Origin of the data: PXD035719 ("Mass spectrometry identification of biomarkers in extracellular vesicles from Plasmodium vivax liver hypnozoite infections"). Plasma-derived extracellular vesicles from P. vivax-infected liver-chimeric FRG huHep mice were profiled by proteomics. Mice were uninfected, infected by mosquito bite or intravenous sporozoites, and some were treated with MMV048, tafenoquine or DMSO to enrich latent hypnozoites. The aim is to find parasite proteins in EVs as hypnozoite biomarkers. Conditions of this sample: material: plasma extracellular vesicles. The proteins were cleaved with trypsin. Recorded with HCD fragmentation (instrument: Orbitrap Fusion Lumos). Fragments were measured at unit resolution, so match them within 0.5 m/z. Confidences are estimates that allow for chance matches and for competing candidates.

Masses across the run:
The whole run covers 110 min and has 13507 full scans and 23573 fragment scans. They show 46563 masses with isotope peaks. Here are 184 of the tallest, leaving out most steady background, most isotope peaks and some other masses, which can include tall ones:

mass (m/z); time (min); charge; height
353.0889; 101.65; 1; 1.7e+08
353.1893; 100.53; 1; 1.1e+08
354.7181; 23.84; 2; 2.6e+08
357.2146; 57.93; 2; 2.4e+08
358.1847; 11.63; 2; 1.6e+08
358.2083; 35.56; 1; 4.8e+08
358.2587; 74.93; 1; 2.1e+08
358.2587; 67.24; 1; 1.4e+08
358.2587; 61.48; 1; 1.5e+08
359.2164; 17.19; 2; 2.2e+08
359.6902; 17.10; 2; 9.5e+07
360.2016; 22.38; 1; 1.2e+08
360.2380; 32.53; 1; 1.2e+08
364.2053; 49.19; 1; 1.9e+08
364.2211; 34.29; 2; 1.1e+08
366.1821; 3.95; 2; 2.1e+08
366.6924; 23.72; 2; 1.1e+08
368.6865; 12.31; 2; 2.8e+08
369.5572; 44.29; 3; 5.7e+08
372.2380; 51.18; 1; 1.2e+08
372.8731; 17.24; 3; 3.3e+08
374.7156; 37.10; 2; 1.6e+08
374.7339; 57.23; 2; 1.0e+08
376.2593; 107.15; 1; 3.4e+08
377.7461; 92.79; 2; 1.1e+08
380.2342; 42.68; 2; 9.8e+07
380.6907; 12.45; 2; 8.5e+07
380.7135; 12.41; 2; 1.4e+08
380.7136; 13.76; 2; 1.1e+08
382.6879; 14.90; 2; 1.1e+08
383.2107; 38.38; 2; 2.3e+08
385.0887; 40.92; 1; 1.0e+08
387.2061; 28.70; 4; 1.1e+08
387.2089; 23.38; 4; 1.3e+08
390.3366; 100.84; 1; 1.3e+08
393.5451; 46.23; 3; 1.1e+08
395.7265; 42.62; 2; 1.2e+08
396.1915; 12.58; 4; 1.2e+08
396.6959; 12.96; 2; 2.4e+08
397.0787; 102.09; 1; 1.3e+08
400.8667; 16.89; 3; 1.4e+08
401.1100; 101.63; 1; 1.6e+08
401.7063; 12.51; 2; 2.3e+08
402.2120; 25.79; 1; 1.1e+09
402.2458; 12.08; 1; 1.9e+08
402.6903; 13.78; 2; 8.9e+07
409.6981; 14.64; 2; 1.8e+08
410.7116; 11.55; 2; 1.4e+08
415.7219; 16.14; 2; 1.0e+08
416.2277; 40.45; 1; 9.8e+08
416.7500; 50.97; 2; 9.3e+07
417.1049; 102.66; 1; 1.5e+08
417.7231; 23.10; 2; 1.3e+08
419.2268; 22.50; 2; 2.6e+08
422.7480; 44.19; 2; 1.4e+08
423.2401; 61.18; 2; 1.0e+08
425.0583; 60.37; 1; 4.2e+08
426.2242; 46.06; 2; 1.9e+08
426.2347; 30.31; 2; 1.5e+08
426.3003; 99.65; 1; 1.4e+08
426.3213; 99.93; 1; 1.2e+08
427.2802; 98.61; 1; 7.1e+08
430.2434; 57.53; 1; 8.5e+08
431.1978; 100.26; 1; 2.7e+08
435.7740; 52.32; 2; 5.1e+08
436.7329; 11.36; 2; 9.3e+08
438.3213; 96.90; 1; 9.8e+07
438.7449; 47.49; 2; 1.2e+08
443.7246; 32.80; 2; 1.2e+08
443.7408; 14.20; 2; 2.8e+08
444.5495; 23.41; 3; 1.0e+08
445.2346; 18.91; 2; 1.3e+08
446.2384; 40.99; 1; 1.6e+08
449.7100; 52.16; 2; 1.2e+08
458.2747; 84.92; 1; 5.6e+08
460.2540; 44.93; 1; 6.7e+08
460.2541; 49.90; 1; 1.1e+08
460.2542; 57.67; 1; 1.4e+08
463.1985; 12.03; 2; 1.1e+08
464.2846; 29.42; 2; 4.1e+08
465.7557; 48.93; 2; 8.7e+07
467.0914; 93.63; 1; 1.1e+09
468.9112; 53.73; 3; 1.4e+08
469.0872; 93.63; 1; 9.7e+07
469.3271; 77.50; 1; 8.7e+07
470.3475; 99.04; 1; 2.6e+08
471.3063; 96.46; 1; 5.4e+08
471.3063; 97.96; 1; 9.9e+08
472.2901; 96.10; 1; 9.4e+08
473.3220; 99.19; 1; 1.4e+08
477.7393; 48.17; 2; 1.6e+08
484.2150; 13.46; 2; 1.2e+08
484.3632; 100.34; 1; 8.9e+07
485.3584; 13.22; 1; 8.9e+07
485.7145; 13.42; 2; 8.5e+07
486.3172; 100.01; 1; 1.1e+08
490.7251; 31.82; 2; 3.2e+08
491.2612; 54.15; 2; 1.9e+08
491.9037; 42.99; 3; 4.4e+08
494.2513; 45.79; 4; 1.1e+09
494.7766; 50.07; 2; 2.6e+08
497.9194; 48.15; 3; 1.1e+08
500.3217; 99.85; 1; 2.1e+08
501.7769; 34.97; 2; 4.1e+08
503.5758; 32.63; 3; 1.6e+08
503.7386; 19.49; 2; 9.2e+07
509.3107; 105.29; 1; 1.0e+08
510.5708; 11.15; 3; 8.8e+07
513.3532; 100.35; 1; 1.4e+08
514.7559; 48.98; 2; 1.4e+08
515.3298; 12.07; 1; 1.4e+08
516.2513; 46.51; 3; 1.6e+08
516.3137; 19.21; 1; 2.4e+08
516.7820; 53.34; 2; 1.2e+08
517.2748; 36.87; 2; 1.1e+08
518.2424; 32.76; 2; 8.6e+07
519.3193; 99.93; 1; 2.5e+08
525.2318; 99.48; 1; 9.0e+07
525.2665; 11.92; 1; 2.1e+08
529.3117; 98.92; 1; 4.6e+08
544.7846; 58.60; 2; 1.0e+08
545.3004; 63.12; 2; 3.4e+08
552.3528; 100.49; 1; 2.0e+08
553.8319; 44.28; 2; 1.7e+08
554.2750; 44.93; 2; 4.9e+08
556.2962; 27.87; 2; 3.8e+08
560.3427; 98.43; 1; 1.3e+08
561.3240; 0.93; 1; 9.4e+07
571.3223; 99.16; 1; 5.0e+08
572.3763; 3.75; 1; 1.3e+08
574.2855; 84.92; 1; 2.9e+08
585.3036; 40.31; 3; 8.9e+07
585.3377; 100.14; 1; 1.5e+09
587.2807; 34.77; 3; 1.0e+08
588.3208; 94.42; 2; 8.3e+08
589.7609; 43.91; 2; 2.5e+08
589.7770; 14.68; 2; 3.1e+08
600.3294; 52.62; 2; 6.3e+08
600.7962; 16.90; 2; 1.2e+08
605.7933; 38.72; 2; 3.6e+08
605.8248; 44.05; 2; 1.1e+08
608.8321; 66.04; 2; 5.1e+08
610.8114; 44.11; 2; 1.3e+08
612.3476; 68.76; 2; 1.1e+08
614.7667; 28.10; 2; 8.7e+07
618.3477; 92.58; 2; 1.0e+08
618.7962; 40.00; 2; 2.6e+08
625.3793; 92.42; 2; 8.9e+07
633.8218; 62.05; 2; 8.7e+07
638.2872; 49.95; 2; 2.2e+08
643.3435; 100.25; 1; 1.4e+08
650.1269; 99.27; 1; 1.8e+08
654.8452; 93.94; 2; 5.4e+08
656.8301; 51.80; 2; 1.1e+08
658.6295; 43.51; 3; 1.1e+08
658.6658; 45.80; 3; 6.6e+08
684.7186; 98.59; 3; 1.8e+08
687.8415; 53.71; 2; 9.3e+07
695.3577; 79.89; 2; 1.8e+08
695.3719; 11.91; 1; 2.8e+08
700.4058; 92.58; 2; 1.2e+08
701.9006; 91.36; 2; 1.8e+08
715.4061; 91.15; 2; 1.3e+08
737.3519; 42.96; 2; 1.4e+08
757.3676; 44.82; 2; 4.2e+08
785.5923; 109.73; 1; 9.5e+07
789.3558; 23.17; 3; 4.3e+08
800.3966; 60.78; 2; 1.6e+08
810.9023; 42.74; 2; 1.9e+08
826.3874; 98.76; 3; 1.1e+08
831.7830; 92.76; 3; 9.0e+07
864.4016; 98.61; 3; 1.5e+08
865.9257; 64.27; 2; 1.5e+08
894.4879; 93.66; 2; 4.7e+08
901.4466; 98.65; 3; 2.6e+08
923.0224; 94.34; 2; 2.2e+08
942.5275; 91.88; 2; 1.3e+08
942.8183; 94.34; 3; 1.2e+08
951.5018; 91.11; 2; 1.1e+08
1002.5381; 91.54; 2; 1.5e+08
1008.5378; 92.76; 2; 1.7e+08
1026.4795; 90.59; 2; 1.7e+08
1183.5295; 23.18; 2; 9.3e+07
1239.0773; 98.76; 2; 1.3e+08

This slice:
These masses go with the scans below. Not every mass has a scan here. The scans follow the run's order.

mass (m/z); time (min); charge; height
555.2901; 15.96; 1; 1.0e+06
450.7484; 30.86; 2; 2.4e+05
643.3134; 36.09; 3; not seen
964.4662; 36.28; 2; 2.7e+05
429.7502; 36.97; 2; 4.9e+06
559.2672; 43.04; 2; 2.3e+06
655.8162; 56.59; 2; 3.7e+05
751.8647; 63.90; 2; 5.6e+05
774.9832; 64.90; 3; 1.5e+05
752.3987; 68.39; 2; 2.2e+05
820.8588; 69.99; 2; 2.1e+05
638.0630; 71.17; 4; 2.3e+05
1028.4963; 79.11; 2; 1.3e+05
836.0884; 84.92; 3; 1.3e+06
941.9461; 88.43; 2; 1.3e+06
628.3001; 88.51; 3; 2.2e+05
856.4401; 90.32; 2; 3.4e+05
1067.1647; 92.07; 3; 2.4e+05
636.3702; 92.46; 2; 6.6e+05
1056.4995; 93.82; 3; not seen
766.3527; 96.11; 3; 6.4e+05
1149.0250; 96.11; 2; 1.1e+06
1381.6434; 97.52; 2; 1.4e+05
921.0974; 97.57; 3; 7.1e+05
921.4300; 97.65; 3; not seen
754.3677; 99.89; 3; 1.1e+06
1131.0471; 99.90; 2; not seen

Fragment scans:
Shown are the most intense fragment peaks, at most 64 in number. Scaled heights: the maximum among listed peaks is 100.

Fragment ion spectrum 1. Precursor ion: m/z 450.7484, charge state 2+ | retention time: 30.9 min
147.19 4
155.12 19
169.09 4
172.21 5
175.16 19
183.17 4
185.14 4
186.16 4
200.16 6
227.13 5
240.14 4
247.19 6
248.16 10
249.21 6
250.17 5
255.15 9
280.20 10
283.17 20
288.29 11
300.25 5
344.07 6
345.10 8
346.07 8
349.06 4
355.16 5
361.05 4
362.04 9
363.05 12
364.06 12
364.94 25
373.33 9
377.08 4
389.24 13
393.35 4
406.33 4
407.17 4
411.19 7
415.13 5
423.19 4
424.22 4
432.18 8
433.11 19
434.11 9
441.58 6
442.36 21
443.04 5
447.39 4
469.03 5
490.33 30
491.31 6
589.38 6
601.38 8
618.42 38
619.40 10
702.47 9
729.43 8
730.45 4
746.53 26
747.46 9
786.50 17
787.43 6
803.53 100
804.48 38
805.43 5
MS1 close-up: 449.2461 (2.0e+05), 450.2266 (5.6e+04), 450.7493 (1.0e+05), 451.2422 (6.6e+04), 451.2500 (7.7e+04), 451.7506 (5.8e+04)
Ranked matches:
- PGQQTTLR 99%
Matched peaks:
y7 803.53
y7 13C 804.48
y5 618.42
y4 490.33
y6 746.53
y6-H2O^2 364.94
b3 283.17
y1 175.16
b2 155.12
y3 389.24
y2 288.29
y5 13C 619.40
a3 255.15
y6 13C 747.46
y6-NH3 729.43
y5-NH3 601.38
b4 411.19
y4 13C 491.31
y6-NH3 13C 730.45

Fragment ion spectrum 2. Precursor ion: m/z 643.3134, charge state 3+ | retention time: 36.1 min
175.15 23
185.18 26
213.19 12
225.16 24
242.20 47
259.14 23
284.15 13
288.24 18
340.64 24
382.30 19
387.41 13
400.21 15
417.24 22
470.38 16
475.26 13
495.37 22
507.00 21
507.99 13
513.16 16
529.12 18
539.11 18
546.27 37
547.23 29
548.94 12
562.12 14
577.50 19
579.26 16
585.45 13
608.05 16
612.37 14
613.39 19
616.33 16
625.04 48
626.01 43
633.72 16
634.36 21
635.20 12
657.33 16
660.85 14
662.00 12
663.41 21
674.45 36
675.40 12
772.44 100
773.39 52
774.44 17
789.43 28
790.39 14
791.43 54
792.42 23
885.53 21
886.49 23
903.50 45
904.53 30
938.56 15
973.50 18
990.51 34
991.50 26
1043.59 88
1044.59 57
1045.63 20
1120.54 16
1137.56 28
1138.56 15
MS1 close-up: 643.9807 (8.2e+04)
Ranked matches:
- VLQHNAQFSNDQEEIR 99%
Matched peaks:
y6-NH3 772.44
b7 791.43
y6-NH3 13C 773.39
y7 903.50
y4 546.27
y5 674.45
y8 990.51
y7 13C 904.53
y9 1137.56
y6 789.43
y8 13C 991.50
a2 185.18
y1 175.15
b7 13C 792.42
y3 417.24
b6 663.41
y2 288.24
y8-NH3 973.50
y9-NH3 1120.54
y5-NH3 657.33
y9 13C 1138.56
b8 938.56
y6 13C 790.39
b2 213.19
y5 13C 675.40

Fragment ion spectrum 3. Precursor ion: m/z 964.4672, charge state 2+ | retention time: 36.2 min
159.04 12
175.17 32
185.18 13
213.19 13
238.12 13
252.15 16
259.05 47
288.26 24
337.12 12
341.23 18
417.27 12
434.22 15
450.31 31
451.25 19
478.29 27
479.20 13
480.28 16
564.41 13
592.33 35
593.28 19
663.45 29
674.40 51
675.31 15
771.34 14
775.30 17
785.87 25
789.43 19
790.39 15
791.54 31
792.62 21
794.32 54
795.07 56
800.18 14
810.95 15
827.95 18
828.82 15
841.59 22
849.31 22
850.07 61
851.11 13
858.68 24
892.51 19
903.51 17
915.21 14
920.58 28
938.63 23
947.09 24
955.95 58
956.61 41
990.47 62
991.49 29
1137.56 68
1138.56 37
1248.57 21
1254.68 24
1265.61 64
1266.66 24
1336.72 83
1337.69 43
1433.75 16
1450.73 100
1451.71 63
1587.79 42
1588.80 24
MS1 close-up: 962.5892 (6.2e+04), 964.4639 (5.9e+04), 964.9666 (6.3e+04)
The same neutral mass as scan 2, at another charge and at about the same time. Recurring here: scan 2's y1, y2, y3, y5, y6, y7, y8 and y9.
Ranked matches:
- VLQHNAQFSNDQEEIR 99%
Matched peaks:
y12 1450.73
y11 1336.72
y9 1137.56
y10 1265.61
y12 13C 1451.71
y8 990.47
parent-H2O^2 955.95
y13^2 794.32
y5 674.40
y11 13C 1337.69
y13 1587.79
y9 13C 1138.56
b5 592.33
y1 175.17
a4 450.31
b7 791.54
b6 663.45
y8 13C 991.49
b8-H2O 920.58
b4 478.29
y10 13C 1266.66
y13 13C 1588.80
y14^2 858.68
y2 288.26
b11 1254.68
b8 938.63
y10-NH3 1248.57
y6 789.43
b3 341.23
y7 903.51
y12-NH3 1433.75
y5 13C 675.31
y6-H2O 771.34
y15^2 915.21
a2 185.18
a5 564.41
b2 213.19
y3 417.27

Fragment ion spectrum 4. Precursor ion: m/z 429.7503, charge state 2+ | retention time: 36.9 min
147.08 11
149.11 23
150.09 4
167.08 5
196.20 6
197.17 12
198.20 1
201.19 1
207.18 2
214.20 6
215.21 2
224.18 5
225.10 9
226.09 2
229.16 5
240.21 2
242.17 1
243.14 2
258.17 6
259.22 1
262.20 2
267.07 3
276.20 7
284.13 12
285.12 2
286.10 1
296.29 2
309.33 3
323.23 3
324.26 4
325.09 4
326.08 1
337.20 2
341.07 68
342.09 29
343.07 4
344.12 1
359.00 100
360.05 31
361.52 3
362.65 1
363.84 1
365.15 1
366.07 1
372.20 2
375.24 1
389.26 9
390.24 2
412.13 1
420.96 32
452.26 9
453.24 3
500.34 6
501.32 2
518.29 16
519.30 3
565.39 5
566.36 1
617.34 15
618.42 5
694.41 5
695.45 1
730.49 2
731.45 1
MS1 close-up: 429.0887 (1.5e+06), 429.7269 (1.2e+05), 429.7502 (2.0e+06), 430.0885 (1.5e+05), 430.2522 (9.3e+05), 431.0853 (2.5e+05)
Ranked matches:
- QLVEIEK 95%
Matched peaks:
b3 341.07
parent-H2O^2 420.96
y4 518.29
y5 617.34
y1 147.08
y3 389.26
b2-NH3 225.10
b4-H2O 452.26
y2 276.20
y4-H2O 500.34
y2-H2O 258.17
a2 214.20
b2-H2O 224.18
y5 13C 618.42
b5-H2O 565.39
b6-H2O 694.41
b3-NH3 324.26
y4 13C 519.30
b3-H2O 323.23
y5^2 309.33
y4-H2O 13C 501.32
y3 13C 390.24

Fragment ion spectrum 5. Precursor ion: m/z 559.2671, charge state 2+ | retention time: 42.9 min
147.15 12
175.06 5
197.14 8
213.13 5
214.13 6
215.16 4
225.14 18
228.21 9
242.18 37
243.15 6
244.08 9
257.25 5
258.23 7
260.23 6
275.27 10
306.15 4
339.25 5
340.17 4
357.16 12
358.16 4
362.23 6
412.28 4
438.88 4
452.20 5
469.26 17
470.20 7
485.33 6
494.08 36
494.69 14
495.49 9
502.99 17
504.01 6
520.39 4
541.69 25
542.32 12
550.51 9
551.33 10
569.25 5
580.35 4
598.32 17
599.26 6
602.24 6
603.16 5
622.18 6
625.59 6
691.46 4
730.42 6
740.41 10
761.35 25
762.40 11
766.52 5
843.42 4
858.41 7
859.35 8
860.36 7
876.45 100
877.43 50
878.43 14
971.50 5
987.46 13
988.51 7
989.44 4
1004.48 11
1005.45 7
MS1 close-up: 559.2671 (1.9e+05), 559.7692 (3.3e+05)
Ranked matches:
- LQDYEGHQK 99%
Matched peaks:
y7 876.45
y7 13C 877.43
b2 242.18
y6 761.35
b2-NH3 225.14
y4 469.26
y5 598.32
y8^2 502.99
y8-NH3 987.46
b3 357.16
y1 147.15
y6 13C 762.40
y8 1004.48
y2 275.27
parent-H2O^2 550.51
y7-NH3 859.35
y7-H2O 858.41
y8-NH3 13C 988.51
y2-NH3 258.23
y4 13C 470.20
y8 13C 1005.45
y5 13C 599.26
a2 214.13
y2-H2O 257.25
y4-NH3 452.20
b3-H2O 339.25
b8 971.50
y3 412.28
b3 13C 358.16
b7 843.42
b4 520.39
y5-H2O 580.35
y7^2 438.88

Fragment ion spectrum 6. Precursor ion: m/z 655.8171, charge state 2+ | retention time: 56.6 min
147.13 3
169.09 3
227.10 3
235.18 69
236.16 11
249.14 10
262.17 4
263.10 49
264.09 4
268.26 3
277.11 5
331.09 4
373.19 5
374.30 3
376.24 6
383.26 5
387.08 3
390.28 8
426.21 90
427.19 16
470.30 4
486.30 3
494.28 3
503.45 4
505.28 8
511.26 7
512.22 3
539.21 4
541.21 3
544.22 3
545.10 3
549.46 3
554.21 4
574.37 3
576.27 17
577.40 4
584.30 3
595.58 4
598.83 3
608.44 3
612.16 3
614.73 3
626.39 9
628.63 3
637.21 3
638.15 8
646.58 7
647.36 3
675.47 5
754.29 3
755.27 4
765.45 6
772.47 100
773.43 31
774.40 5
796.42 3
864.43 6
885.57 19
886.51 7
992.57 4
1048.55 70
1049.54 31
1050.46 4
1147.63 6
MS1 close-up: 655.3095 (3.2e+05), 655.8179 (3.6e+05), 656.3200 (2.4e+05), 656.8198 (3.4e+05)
Ranked matches:
- YVM[Dioxidation]LPVADQDK 90%
Matched peaks:
y7 772.47
b3 426.21
y9 1048.55
a2 235.18
b2 263.10
y7 13C 773.43
y8 885.57
y5 576.27
b3 13C 427.19
y3 390.28
y4 505.28
y8 13C 886.51
a4 511.26
y6 675.47
y3-NH3 373.19
y5 13C 577.40
y2 262.17
b4 539.21
y1 147.13
y10^2 574.37

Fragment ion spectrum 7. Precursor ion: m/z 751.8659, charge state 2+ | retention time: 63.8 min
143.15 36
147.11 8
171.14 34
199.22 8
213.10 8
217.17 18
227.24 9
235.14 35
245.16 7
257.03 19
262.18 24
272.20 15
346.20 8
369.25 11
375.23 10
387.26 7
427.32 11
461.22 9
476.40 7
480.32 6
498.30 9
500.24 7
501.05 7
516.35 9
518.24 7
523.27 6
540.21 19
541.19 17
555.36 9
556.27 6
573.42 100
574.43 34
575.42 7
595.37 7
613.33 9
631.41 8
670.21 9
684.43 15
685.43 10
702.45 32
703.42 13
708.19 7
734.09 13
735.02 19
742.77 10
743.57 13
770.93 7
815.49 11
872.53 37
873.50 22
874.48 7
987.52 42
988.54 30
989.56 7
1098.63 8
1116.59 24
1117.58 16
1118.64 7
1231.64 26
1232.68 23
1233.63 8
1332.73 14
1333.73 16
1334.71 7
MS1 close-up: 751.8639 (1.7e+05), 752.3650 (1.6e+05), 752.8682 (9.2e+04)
Ranked matches:
- GLTDEDGLEPTIDK 99%
Matched peaks:
y5 573.42
y9 987.52
y8 872.53
a2 143.15
b2 171.14
y5 13C 574.43
y6 702.45
y9 13C 988.54
y11 1231.64
y10 1116.59
y2 262.18
y11 13C 1232.68
y8 13C 873.50
y10 13C 1117.58
y6-H2O 684.43
b3 272.20
y12 1332.73
y6 13C 703.42
y7 815.49
b4-H2O 369.25
parent-H2O^2 742.77
y3 375.23
b6-H2O 613.33
y5-H2O 555.36
b5 516.35
b5-H2O 498.30
y10-H2O 1098.63
b6 631.41
y1 147.11
y2-NH3 245.16
b4 387.26
y4 476.40

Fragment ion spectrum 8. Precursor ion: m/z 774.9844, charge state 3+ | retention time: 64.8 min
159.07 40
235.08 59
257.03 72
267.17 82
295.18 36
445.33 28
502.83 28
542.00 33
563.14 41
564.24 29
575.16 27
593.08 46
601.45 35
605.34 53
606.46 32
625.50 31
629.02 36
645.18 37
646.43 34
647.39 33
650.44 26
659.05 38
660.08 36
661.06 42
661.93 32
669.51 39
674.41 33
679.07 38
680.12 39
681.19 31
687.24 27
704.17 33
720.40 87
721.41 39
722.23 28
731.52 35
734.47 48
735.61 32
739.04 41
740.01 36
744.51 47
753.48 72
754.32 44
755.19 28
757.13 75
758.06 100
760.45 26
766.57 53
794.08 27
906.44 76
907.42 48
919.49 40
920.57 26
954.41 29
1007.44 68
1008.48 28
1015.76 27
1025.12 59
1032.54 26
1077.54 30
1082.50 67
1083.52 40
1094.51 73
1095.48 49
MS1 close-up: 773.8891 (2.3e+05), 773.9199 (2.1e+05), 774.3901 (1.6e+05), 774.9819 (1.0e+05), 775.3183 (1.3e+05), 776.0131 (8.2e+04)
Ranked matches:
- FFTSHNGM[Dioxidation]QFSTWDNDNDK 85%
Matched peaks:
y6 720.40
a2 267.17
y7 906.44
y9 1094.51
y8 1007.44
b9 1082.50
y5 605.34
y9 13C 1095.48
b6 734.47
y7 13C 907.42
imm W 159.07
b9 13C 1083.52
y6 13C 721.41
b11^2 659.05
b2 295.18
b9^2 542.00
b8 954.41
y8 13C 1008.48

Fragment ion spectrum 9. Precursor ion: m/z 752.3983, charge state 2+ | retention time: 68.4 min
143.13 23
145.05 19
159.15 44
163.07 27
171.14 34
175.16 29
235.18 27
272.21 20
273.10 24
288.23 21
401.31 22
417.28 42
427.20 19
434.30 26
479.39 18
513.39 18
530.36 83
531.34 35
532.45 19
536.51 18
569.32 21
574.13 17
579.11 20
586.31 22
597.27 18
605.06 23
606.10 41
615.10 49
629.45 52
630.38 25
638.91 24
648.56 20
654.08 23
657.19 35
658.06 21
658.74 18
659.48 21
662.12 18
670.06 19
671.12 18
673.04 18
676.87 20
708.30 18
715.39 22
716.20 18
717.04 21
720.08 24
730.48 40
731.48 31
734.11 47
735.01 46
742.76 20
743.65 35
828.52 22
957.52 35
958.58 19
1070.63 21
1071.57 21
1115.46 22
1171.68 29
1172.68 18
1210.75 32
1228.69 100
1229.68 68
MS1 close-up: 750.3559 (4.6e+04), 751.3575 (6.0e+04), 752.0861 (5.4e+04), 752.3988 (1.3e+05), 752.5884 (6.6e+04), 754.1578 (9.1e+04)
Ranked matches:
- IKEEGTGIELTGIGS 99%
Matched peaks:
b12 1228.69
b12 13C 1229.68
b12^2 615.10
b9 957.52
parent-H2O^2 743.65
b12-H2O 1210.75
b11 1171.68
y2 163.07
y5 434.30
b8 828.52
b11^2 586.31
b7 715.39
b10 1070.63
b9 13C 958.58
b9^2 479.39
b11 13C 1172.68

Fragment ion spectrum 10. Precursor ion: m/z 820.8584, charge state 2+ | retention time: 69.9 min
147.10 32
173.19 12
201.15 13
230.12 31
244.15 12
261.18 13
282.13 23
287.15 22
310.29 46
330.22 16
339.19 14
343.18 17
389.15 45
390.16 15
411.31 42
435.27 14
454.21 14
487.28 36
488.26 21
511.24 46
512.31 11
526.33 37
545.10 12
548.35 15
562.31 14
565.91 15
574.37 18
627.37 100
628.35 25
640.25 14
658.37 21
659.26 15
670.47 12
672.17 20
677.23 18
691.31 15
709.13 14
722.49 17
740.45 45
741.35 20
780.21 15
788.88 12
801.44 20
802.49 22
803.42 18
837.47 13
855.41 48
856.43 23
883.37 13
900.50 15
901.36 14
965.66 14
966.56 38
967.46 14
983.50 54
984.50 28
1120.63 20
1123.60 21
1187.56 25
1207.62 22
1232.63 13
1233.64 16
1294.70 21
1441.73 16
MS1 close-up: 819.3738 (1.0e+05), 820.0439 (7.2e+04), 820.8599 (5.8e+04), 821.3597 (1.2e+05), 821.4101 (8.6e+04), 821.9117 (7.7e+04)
Ranked matches:
- [Gln->pyro-Glu]-QIGGDGM[Oxidation]QDITDTYK 99%
Matched peaks:
y5 627.37
y8 983.50
y7 855.41
b6 511.24
y2 310.29
y6 740.45
y3 411.31
y4 526.33
y1 147.10
y8 13C 984.50
y10 1187.56
y5 13C 628.35
y7 13C 856.43
b3 282.13
b7 658.37
y6 13C 741.35
y6-H2O 722.49
y9^2 565.91
y13^2 709.13
b5 454.21
b4 339.19
b7-H2O 640.25
y7-H2O 837.47
b9-H2O 883.37
b6 13C 512.31

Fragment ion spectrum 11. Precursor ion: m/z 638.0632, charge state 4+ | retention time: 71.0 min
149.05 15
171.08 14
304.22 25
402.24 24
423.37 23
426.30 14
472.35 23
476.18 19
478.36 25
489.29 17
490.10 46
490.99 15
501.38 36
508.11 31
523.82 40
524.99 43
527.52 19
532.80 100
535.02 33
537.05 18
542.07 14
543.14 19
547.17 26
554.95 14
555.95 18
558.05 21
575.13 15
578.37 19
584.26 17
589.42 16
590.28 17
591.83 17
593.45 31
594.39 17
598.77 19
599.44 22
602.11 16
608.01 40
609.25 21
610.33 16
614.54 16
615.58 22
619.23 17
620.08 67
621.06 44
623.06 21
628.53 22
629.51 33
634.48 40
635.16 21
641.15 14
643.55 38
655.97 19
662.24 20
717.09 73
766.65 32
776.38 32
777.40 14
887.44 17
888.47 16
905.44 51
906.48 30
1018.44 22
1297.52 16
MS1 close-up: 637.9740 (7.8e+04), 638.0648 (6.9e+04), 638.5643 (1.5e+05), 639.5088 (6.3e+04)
Ranked matches:
- SLDHHIVTPLTAM[Oxidation]VIENDAGDER 98%
Matched peaks:
b13^2 717.09
y8 905.44
b11^2 608.01
b12-H2O^2 634.48
b12^2 643.55
b14^2 766.65
y7 776.38
y8 13C 906.48
y5 547.17
y2 304.22
y9 1018.44
y6 662.24
y4 476.18
b16^2 or y8-H2O 887.44
b5 590.28
y7 13C 777.40

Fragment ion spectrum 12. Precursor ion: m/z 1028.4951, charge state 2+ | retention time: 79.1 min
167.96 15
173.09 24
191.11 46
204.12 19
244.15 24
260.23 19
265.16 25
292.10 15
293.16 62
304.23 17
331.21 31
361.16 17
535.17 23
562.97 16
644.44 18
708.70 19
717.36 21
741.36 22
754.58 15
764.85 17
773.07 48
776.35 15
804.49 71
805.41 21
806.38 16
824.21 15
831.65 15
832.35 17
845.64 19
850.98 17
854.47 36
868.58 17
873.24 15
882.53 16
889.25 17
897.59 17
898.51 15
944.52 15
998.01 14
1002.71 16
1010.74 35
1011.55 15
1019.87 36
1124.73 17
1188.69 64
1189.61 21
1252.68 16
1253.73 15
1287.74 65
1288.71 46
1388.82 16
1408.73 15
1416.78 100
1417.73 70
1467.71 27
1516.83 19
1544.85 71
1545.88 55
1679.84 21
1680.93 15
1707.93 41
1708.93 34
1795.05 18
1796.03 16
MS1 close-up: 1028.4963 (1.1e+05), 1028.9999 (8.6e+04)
Ranked matches:
- YELELRPTGEVEQYSATA 99%
Matched peaks:
b12 1416.78
b13 1544.85
b6 804.49
b12 13C 1417.73
b11 1287.74
b10 1188.69
b2 293.16
b13 13C 1545.88
b13^2 773.07
y2 191.11
b11 13C 1288.71
b14 1707.93
parent-H2O^2 1019.87
b14^2 854.47
b14 13C 1708.93
y4-H2O 331.21
a2 265.16
y2-H2O 173.09
y3-H2O 244.15
b4 535.17
b6 13C 805.41
b10 13C 1189.61
a13 1516.83
b11^2 644.44
b15 1795.05
y8 868.58
y12 1252.68
b8 1002.71
y16^2 882.53
b15 13C 1796.03
a12 1388.82
y12 13C 1253.73
y13 1408.73

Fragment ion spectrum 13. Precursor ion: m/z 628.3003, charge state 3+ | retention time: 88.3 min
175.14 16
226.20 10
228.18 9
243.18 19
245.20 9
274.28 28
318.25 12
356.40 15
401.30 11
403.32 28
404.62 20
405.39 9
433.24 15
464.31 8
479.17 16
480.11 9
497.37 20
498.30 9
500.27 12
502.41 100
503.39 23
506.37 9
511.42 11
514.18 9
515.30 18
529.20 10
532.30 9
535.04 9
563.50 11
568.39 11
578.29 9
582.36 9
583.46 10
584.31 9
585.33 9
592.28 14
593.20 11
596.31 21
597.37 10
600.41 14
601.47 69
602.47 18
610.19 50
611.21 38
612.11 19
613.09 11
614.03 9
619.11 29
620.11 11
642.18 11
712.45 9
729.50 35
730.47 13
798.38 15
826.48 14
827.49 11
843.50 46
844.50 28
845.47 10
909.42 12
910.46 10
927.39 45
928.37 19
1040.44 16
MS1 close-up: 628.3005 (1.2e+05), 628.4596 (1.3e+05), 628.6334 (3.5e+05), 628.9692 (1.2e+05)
Ranked matches:
- M[Oxidation]GLDYSDEINQVVEVR 99%
Matched peaks:
y4 502.41
y5 601.47
y7 843.50
b8 927.39
y6 729.50
y3 403.32
y7 13C 844.50
y2 274.28
y4 13C 503.39
b5 596.31
b8 13C 928.37
y5 13C 602.47
b9 1040.44
y1 175.14
y8^2 479.17
b7 798.38
b4 433.24
y7-NH3 826.48
y6 13C 730.47
b8-H2O 909.42
b3 318.25
y5-H2O 583.46
b5 13C 597.37
y6-NH3 712.45
b8^2 464.31

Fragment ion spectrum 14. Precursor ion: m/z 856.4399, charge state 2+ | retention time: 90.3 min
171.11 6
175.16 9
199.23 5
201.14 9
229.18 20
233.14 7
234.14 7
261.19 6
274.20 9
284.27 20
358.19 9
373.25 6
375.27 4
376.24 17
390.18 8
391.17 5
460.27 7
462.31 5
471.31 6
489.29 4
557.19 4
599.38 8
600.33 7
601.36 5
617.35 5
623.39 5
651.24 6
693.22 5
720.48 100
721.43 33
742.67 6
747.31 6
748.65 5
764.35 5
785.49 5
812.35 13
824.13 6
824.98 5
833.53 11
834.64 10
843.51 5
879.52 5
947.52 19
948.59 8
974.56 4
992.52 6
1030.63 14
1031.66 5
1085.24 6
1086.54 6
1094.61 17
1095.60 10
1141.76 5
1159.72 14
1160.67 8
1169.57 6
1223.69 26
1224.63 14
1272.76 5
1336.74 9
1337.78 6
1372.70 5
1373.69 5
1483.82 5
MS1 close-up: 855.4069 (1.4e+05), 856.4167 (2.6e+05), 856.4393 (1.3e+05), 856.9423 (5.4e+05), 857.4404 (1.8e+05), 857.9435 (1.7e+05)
Ranked matches:
- EVFLEM[Oxidation]NIPYSVVR 99%
Matched peaks:
y6 720.48
y6 13C 721.43
y10 1223.69
b2 229.18
y8 947.52
y9 1094.61
b3 376.24
y10 13C 1224.63
y7 833.53
y9 13C 1095.60
y11 1336.74
b3-H2O 358.19
y2 274.20
a2 201.14
y1 175.16
y8 13C 948.59
y4 460.27
b6-H2O 747.31
y12^2 742.67
y3 373.25
b8 992.52
y11 13C 1337.78
b4-H2O 471.31
b7 879.52
y5 623.39
y12 1483.82
b4 489.29
b8-H2O 974.56

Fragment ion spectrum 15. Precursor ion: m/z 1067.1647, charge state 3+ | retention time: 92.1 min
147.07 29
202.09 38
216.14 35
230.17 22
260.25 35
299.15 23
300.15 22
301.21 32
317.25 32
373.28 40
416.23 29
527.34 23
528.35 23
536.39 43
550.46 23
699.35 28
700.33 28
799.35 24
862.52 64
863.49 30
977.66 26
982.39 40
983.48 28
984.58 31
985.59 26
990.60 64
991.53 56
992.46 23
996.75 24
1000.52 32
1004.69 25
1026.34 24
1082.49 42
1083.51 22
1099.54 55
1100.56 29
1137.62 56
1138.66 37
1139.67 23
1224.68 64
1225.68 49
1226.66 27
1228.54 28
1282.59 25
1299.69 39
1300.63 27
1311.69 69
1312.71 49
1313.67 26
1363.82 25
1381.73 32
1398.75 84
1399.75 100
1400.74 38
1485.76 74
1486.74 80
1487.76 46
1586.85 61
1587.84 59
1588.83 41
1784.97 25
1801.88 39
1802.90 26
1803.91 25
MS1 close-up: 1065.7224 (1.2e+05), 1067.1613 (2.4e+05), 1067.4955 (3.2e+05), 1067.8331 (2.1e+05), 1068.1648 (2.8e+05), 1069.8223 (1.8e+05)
Ranked matches:
- NSVDELNNNVEAVSQTSSSSFQYM[Dioxidation]YLLK 90%
Matched peaks:
y11 or b13 1398.75
y12 or b14 1485.76
y10 1311.69
y6 862.52
y9 1224.68
y7 990.60
y13 1586.85
y13 13C 1587.84
y8 1137.62
b10 1099.54
y10 13C 1312.71
y9 13C 1225.68
y4 536.39
y3 373.28
y15 or b17 1801.88
b12 1299.69
b2 202.09
y8 13C 1138.66
y2 260.25
b3 301.21
b9 1000.52
b13-NH3 or y11-NH3 1381.73
y6 13C 863.49
b4 416.23
y1 147.07
y5 699.35
b11 1228.54
b12 13C 1300.63
y17-H2O^2 977.66
b12-NH3 1282.59
b5-H2O 527.34
b10^2 550.46

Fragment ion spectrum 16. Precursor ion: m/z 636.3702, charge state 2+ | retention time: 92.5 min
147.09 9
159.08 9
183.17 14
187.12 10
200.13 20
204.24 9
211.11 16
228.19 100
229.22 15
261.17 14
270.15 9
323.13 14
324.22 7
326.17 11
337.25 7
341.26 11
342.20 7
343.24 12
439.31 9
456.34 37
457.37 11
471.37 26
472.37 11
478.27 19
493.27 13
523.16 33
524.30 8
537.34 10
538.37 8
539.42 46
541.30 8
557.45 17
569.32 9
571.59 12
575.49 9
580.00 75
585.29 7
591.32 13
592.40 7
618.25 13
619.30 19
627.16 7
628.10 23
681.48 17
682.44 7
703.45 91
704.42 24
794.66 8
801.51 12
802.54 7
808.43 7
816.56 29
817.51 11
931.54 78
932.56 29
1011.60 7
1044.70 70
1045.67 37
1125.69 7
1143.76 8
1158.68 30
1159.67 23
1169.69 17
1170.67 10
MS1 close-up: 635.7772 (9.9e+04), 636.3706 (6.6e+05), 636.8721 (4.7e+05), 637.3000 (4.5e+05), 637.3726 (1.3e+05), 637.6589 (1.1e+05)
Ranked matches:
- INIDIPLPLGGK plus a sodium ion in place of a proton (+21.982 Da), site not determined 90%
Matched peaks:
b2 228.19
y9 931.54
y11^2 580.00
y10 1044.70
y10 13C 1045.67
y10^2 523.16
y11 1158.68
y9 13C 932.56
y5 471.37
y11 13C 1159.67
a2 200.13
b4 478.27
y7 681.48
b2-NH3 211.11
y3 261.17
b5 591.32
b7 801.51
b3 341.26
y5 13C 472.37
y2-NH3 187.12
y1 147.09
y2 204.24
y8 794.66
b11 1125.69
b9 1011.60
b7 13C 802.54
y7 13C 682.44

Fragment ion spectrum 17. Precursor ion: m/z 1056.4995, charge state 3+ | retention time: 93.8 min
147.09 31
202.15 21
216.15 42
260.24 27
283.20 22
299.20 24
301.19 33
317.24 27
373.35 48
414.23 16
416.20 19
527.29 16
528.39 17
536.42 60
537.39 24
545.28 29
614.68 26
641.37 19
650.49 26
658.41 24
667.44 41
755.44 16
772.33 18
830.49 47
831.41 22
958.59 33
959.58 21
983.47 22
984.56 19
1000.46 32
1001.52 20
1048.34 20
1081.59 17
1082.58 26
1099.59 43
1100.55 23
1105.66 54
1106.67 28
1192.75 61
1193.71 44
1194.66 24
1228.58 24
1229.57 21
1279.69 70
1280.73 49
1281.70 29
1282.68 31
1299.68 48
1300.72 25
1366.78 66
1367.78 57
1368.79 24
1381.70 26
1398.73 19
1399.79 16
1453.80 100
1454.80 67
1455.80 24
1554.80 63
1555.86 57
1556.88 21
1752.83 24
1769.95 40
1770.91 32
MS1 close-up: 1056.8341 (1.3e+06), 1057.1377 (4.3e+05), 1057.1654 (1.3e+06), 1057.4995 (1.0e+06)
Compared with scan 15, the neutral mass is about 32.00 Da lighter. Recurring here: that scan's b9, b10, b11, b12, y1, y2, y3 and y4. Moved by the same mass: scan 15's y5 to 667.44, y6 to 830.49, y7 to 958.59, y8 to 1105.66, y9 to 1192.75.
Ranked matches:
- NSVDELNNNVEAVSQTSSSSFQYMYLLK 99%
Matched peaks:
y12 1453.80
y10 1279.69
y11 1366.78
y13 1554.80
y9 1192.75
y4 536.42
y11 13C 1367.78
y13 13C 1555.86
y8 1105.66
y10 13C 1280.73
b12 1299.68
y3 373.35
y6 830.49
y9 13C 1193.71
b10 1099.59
y5 667.44
y15 1769.95
y7 958.59
b3 301.19
y15 13C 1770.91
b9 1000.46
y1 147.09
b5 545.28
y8 13C 1106.67
y2 260.24
b12^2 or y5-NH3 650.49
b13-NH3 1381.70
b10-NH3 1082.58
b12 13C 1300.72
y4 13C 537.39
b6 658.41
b11 1228.58
b10 13C 1100.55
y6 13C 831.41
b3-H2O 283.20
b9-NH3 983.47
b2 202.15
y7 13C 959.58
b11 13C 1229.57
b9 13C 1001.52
b6-NH3 641.37
b13 1398.73
b4 416.20
b7 772.33
b10-H2O 1081.59
b13 13C 1399.79
b5-H2O 527.29
b7-NH3 755.44

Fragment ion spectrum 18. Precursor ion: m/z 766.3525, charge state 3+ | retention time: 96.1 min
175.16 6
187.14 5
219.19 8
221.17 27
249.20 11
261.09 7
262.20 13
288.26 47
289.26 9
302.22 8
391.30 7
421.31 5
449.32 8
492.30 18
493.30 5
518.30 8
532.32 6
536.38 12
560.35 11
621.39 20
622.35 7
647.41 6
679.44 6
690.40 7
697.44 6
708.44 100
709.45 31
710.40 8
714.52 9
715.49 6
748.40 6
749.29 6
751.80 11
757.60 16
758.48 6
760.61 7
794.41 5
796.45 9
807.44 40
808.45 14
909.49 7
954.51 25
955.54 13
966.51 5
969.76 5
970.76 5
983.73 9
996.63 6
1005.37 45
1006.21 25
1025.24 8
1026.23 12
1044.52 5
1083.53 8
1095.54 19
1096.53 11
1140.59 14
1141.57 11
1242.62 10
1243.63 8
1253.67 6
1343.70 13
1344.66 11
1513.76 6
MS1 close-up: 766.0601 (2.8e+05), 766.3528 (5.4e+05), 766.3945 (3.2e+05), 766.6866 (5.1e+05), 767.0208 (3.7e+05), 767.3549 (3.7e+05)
Ranked matches:
- TFPGFFSPM[Dioxidation]LGEFVSETESR 85%
Matched peaks:
y6 708.44
y7 807.44
y6 13C 709.45
a2 221.17
y8 954.51
y5 621.39
y4 492.30
y13^2 757.60
y10 1140.59
y7 13C 808.45
b12 1343.70
y8 13C 955.54
y2 262.20
b2 249.20
y10 13C 1141.57
b12 13C 1344.66
y9 1083.53
y18^2 1025.24
parent-H2O^3 760.61
y3 391.30
y6-H2O 690.40
y5 13C 622.35
y11 1253.67
b6 697.44
b5-H2O 532.32
y13 1513.76
y1 175.16
b6-H2O 679.44
y13-H2O^2 748.40
y4 13C 493.30
b9 1044.52

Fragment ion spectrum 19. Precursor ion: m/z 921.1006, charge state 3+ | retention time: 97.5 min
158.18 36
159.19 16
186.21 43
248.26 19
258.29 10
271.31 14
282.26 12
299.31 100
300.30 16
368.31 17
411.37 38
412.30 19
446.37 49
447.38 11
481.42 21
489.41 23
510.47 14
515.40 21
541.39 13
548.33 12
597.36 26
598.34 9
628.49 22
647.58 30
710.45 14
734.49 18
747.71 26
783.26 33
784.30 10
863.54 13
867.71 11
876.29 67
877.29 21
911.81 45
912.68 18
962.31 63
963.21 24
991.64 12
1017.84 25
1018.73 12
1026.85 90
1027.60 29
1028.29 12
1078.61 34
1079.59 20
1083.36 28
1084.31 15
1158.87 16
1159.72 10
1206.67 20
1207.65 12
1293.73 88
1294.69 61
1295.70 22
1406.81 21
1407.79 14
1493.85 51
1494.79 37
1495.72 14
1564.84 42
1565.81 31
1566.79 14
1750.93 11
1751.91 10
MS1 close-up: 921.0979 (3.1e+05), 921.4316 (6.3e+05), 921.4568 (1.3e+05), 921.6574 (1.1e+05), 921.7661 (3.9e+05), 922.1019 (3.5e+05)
Ranked matches:
- NALFC[+47.9847]LETAWASISQSQESHVYTK 40%
Matched peaks:
b3 299.31
y18^2 1026.85
y11 1293.73
y15^2 876.29
y17^2 962.31
y11 13C 1294.69
y13 1493.85
b4 446.37
y16^2 911.81
b2 186.21
y14 1564.84
y3 411.37
y13 13C 1494.79
a2 158.18
y9 1078.61
y14^2 783.26
y14 13C 1565.81
y5 or y11^2 647.58
y19^2 1083.36
y13^2 747.71
b5 597.36
y18-H2O^2 1017.84
y12 1406.81
y9 13C 1079.59
y10 1206.67
y2 248.26
y6 734.49
imm W 159.19
y20^2 1158.87
a3 271.31
y4 510.47
y12 13C 1407.79
b6 710.45
y7 863.54
b3-NH3 282.26
y10 13C 1207.65
y8 991.64
b4 13C 447.38
y15 1750.93
y15 13C 1751.91
b5 13C 598.34

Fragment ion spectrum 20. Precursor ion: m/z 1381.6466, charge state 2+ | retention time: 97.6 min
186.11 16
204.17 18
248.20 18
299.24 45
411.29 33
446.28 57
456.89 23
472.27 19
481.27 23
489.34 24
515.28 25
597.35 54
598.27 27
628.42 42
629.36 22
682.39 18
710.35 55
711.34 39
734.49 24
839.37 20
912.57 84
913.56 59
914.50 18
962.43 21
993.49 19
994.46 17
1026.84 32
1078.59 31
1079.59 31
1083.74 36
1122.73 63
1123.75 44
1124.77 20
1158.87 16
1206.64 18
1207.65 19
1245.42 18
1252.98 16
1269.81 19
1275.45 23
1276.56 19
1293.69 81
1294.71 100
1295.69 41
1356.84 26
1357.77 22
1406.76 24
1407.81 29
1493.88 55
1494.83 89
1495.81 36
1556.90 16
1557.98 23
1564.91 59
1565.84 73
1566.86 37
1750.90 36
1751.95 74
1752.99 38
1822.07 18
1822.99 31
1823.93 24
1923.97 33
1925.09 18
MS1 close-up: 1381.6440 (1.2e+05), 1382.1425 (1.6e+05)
Ranked matches:
- NALFC[+45.9877]LETAWASISQSQESHVYTK selected as M+3 85%
Matched peaks:
y11 1293.69
y14 1564.91
b4 446.28
y13 1493.88
b3 299.24
y15 1750.90
y3 411.29
y18^2 1026.84
y9 1078.59
y6 734.49
y12 1406.76
y17^2 962.43
y10 1206.64
y16 1822.07
y2 248.20
b2 186.11

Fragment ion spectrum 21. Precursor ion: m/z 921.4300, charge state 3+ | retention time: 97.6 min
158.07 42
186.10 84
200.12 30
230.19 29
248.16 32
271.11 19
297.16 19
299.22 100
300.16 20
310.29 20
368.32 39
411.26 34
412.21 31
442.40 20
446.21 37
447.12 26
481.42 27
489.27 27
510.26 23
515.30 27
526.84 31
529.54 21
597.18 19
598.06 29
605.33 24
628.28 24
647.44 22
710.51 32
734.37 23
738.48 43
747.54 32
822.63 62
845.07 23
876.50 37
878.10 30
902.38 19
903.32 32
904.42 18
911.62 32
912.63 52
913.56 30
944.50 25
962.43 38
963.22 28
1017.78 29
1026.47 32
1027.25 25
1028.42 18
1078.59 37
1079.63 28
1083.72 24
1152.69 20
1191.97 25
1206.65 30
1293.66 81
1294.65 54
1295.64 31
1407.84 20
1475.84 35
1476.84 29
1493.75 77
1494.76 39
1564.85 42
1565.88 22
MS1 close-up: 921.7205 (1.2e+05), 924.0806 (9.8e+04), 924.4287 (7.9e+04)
Ranked matches:
- NALFC[+45.9877]LETAWASISQ[+0.9840]SQESHVYTK selected as M+2 55%
- NALFC[+45.9877]LETAWASISQSQ[+0.9840]ESHVYTK selected as M+2 25%
- NALFC[+45.9877]LETAWASISQSQESHVYTK selected as M+3 5%
Matched peaks (first sequence):
b3 299.22
b2 186.10
y11 1294.65
a2 158.07
y17^2 962.43
y15^2 876.50
b4 446.21
y9 1078.59
y3 411.26
y2 248.16
y11 13C 1295.64
y2-H2O 230.19
y9 13C 1079.63
y19^2 1083.72
y4 510.26
y6 734.37
y5 647.44
y12 1407.84

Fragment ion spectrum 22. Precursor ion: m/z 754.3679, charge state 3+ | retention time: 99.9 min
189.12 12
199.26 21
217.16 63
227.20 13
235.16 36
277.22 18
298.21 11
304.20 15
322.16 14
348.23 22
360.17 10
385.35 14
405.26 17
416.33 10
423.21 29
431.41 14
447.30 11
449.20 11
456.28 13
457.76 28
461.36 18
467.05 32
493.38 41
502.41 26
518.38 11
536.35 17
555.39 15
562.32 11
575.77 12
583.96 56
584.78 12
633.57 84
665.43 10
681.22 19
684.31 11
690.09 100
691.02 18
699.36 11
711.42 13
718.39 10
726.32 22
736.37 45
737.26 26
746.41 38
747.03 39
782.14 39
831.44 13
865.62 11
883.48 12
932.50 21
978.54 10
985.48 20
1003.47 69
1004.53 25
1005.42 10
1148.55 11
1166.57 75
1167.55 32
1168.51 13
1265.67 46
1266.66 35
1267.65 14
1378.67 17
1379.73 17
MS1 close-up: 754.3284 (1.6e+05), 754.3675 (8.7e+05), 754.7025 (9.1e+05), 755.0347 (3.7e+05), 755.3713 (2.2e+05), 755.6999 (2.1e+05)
Ranked matches:
- APSAEVEM[Oxidation]TAYVLLAYLTSES 99%
Matched peaks:
b13^2 690.09
b12^2 633.57
b11 1166.57
b10 1003.47
y2-H2O 217.16
b11^2 583.96
b12 1265.67
b10-H2O^2 493.38
b15^2 782.14
b14^2 746.41
y2 235.16
b12 13C 1266.66
b11 13C 1167.55
y4 423.21
b10^2 502.41
b10 13C 1004.53
b9 932.50
b10-H2O 985.48
y4-H2O 405.26
b13 1378.67
y5 536.35
b13 13C 1379.73
y3-H2O 304.20
b6 555.39
y3 322.16
b8 831.44
b5 456.28
y8 883.48
b7 684.31
b11-H2O 1148.55
y6 699.36
y5-H2O 518.38
y9-H2O 978.54

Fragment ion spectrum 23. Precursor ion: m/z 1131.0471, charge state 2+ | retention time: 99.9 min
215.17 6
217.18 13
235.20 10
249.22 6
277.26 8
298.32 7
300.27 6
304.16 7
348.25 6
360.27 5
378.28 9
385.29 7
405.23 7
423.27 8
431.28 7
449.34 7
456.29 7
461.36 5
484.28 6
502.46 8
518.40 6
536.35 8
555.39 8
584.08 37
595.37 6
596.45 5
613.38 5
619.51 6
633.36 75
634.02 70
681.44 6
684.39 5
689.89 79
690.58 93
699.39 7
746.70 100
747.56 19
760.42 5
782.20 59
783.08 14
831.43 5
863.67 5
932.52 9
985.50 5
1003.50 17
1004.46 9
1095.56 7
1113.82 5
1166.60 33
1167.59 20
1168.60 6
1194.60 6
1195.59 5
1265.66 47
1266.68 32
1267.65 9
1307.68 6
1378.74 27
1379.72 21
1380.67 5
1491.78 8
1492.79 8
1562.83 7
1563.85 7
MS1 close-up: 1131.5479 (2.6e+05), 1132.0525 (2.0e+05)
The same neutral mass as scan 22, in a different charge state and at about the same time. Recurring here: that scan's b10, b11, b12, b13, y2, y4, y5 and y6.
Ranked matches:
- APSAEVEM[Oxidation]TAYVLLAYLTSES 98%
Matched peaks:
b12 1265.66
b11 1166.60
b12 13C 1266.68
b13 1378.74
b13 13C 1379.72
b11 13C 1167.59
b10 1003.50
y2-H2O 217.18
y2 235.20
b10 13C 1004.46
b9 932.52
y5 536.35
y4 423.27
b14 1491.78
b14 13C 1492.79
b6 555.39
y3-H2O 304.16
b15 13C 1563.85
b15 1562.83
y4-H2O 405.23
y6 699.39
b5 456.29
y6-H2O 681.44
y5-H2O 518.40
b10-H2O 985.50
b7 684.39
b8 831.43

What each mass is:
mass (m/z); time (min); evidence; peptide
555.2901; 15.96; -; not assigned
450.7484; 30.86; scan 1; PGQQTTLR
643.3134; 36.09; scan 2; VLQHNAQFSNDQEEIR
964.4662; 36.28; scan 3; VLQHNAQFSNDQEEIR
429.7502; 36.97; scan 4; QLVEIEK
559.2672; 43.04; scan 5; LQDYEGHQK
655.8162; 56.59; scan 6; YVM[Dioxidation]LPVADQDK
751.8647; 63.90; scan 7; GLTDEDGLEPTIDK
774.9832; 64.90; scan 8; FFTSHNGM[Dioxidation]QFSTWDNDNDK
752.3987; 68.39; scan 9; IKEEGTGIELTGIGS
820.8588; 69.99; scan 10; [Gln->pyro-Glu]-QIGGDGM[Oxidation]QDITDTYK
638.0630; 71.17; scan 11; SLDHHIVTPLTAM[Oxidation]VIENDAGDER
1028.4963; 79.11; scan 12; YELELRPTGEVEQYSATA
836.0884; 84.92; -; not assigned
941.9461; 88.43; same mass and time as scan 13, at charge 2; M[Oxidation]GLDYSDEINQVVEVR
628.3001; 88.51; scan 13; M[Oxidation]GLDYSDEINQVVEVR
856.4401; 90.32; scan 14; EVFLEM[Oxidation]NIPYSVVR
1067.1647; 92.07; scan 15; NSVDELNNNVEAVSQTSSSSFQYM[Dioxidation]YLLK
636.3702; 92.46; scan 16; INIDIPLPLGGK, carrying a sodium ion in place of a proton (+21.982 Da) at an undetermined site
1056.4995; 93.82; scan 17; NSVDELNNNVEAVSQTSSSSFQYMYLLK
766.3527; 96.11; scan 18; TFPGFFSPM[Dioxidation]LGEFVSETESR
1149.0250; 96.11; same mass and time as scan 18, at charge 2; TFPGFFSPM[Dioxidation]LGEFVSETESR
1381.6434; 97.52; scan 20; NALFC[+45.9877]LETAWASISQSQESHVYTK selected as M+3
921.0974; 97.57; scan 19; NALFC[+47.9847]LETAWASISQSQESHVYTK (only a guess)
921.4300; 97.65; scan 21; NALFC[+45.9877]LETAWASISQ[+0.9840]SQESHVYTK selected as M+2 (uncertain)
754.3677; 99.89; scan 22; APSAEVEM[Oxidation]TAYVLLAYLTSES
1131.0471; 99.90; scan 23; APSAEVEM[Oxidation]TAYVLLAYLTSES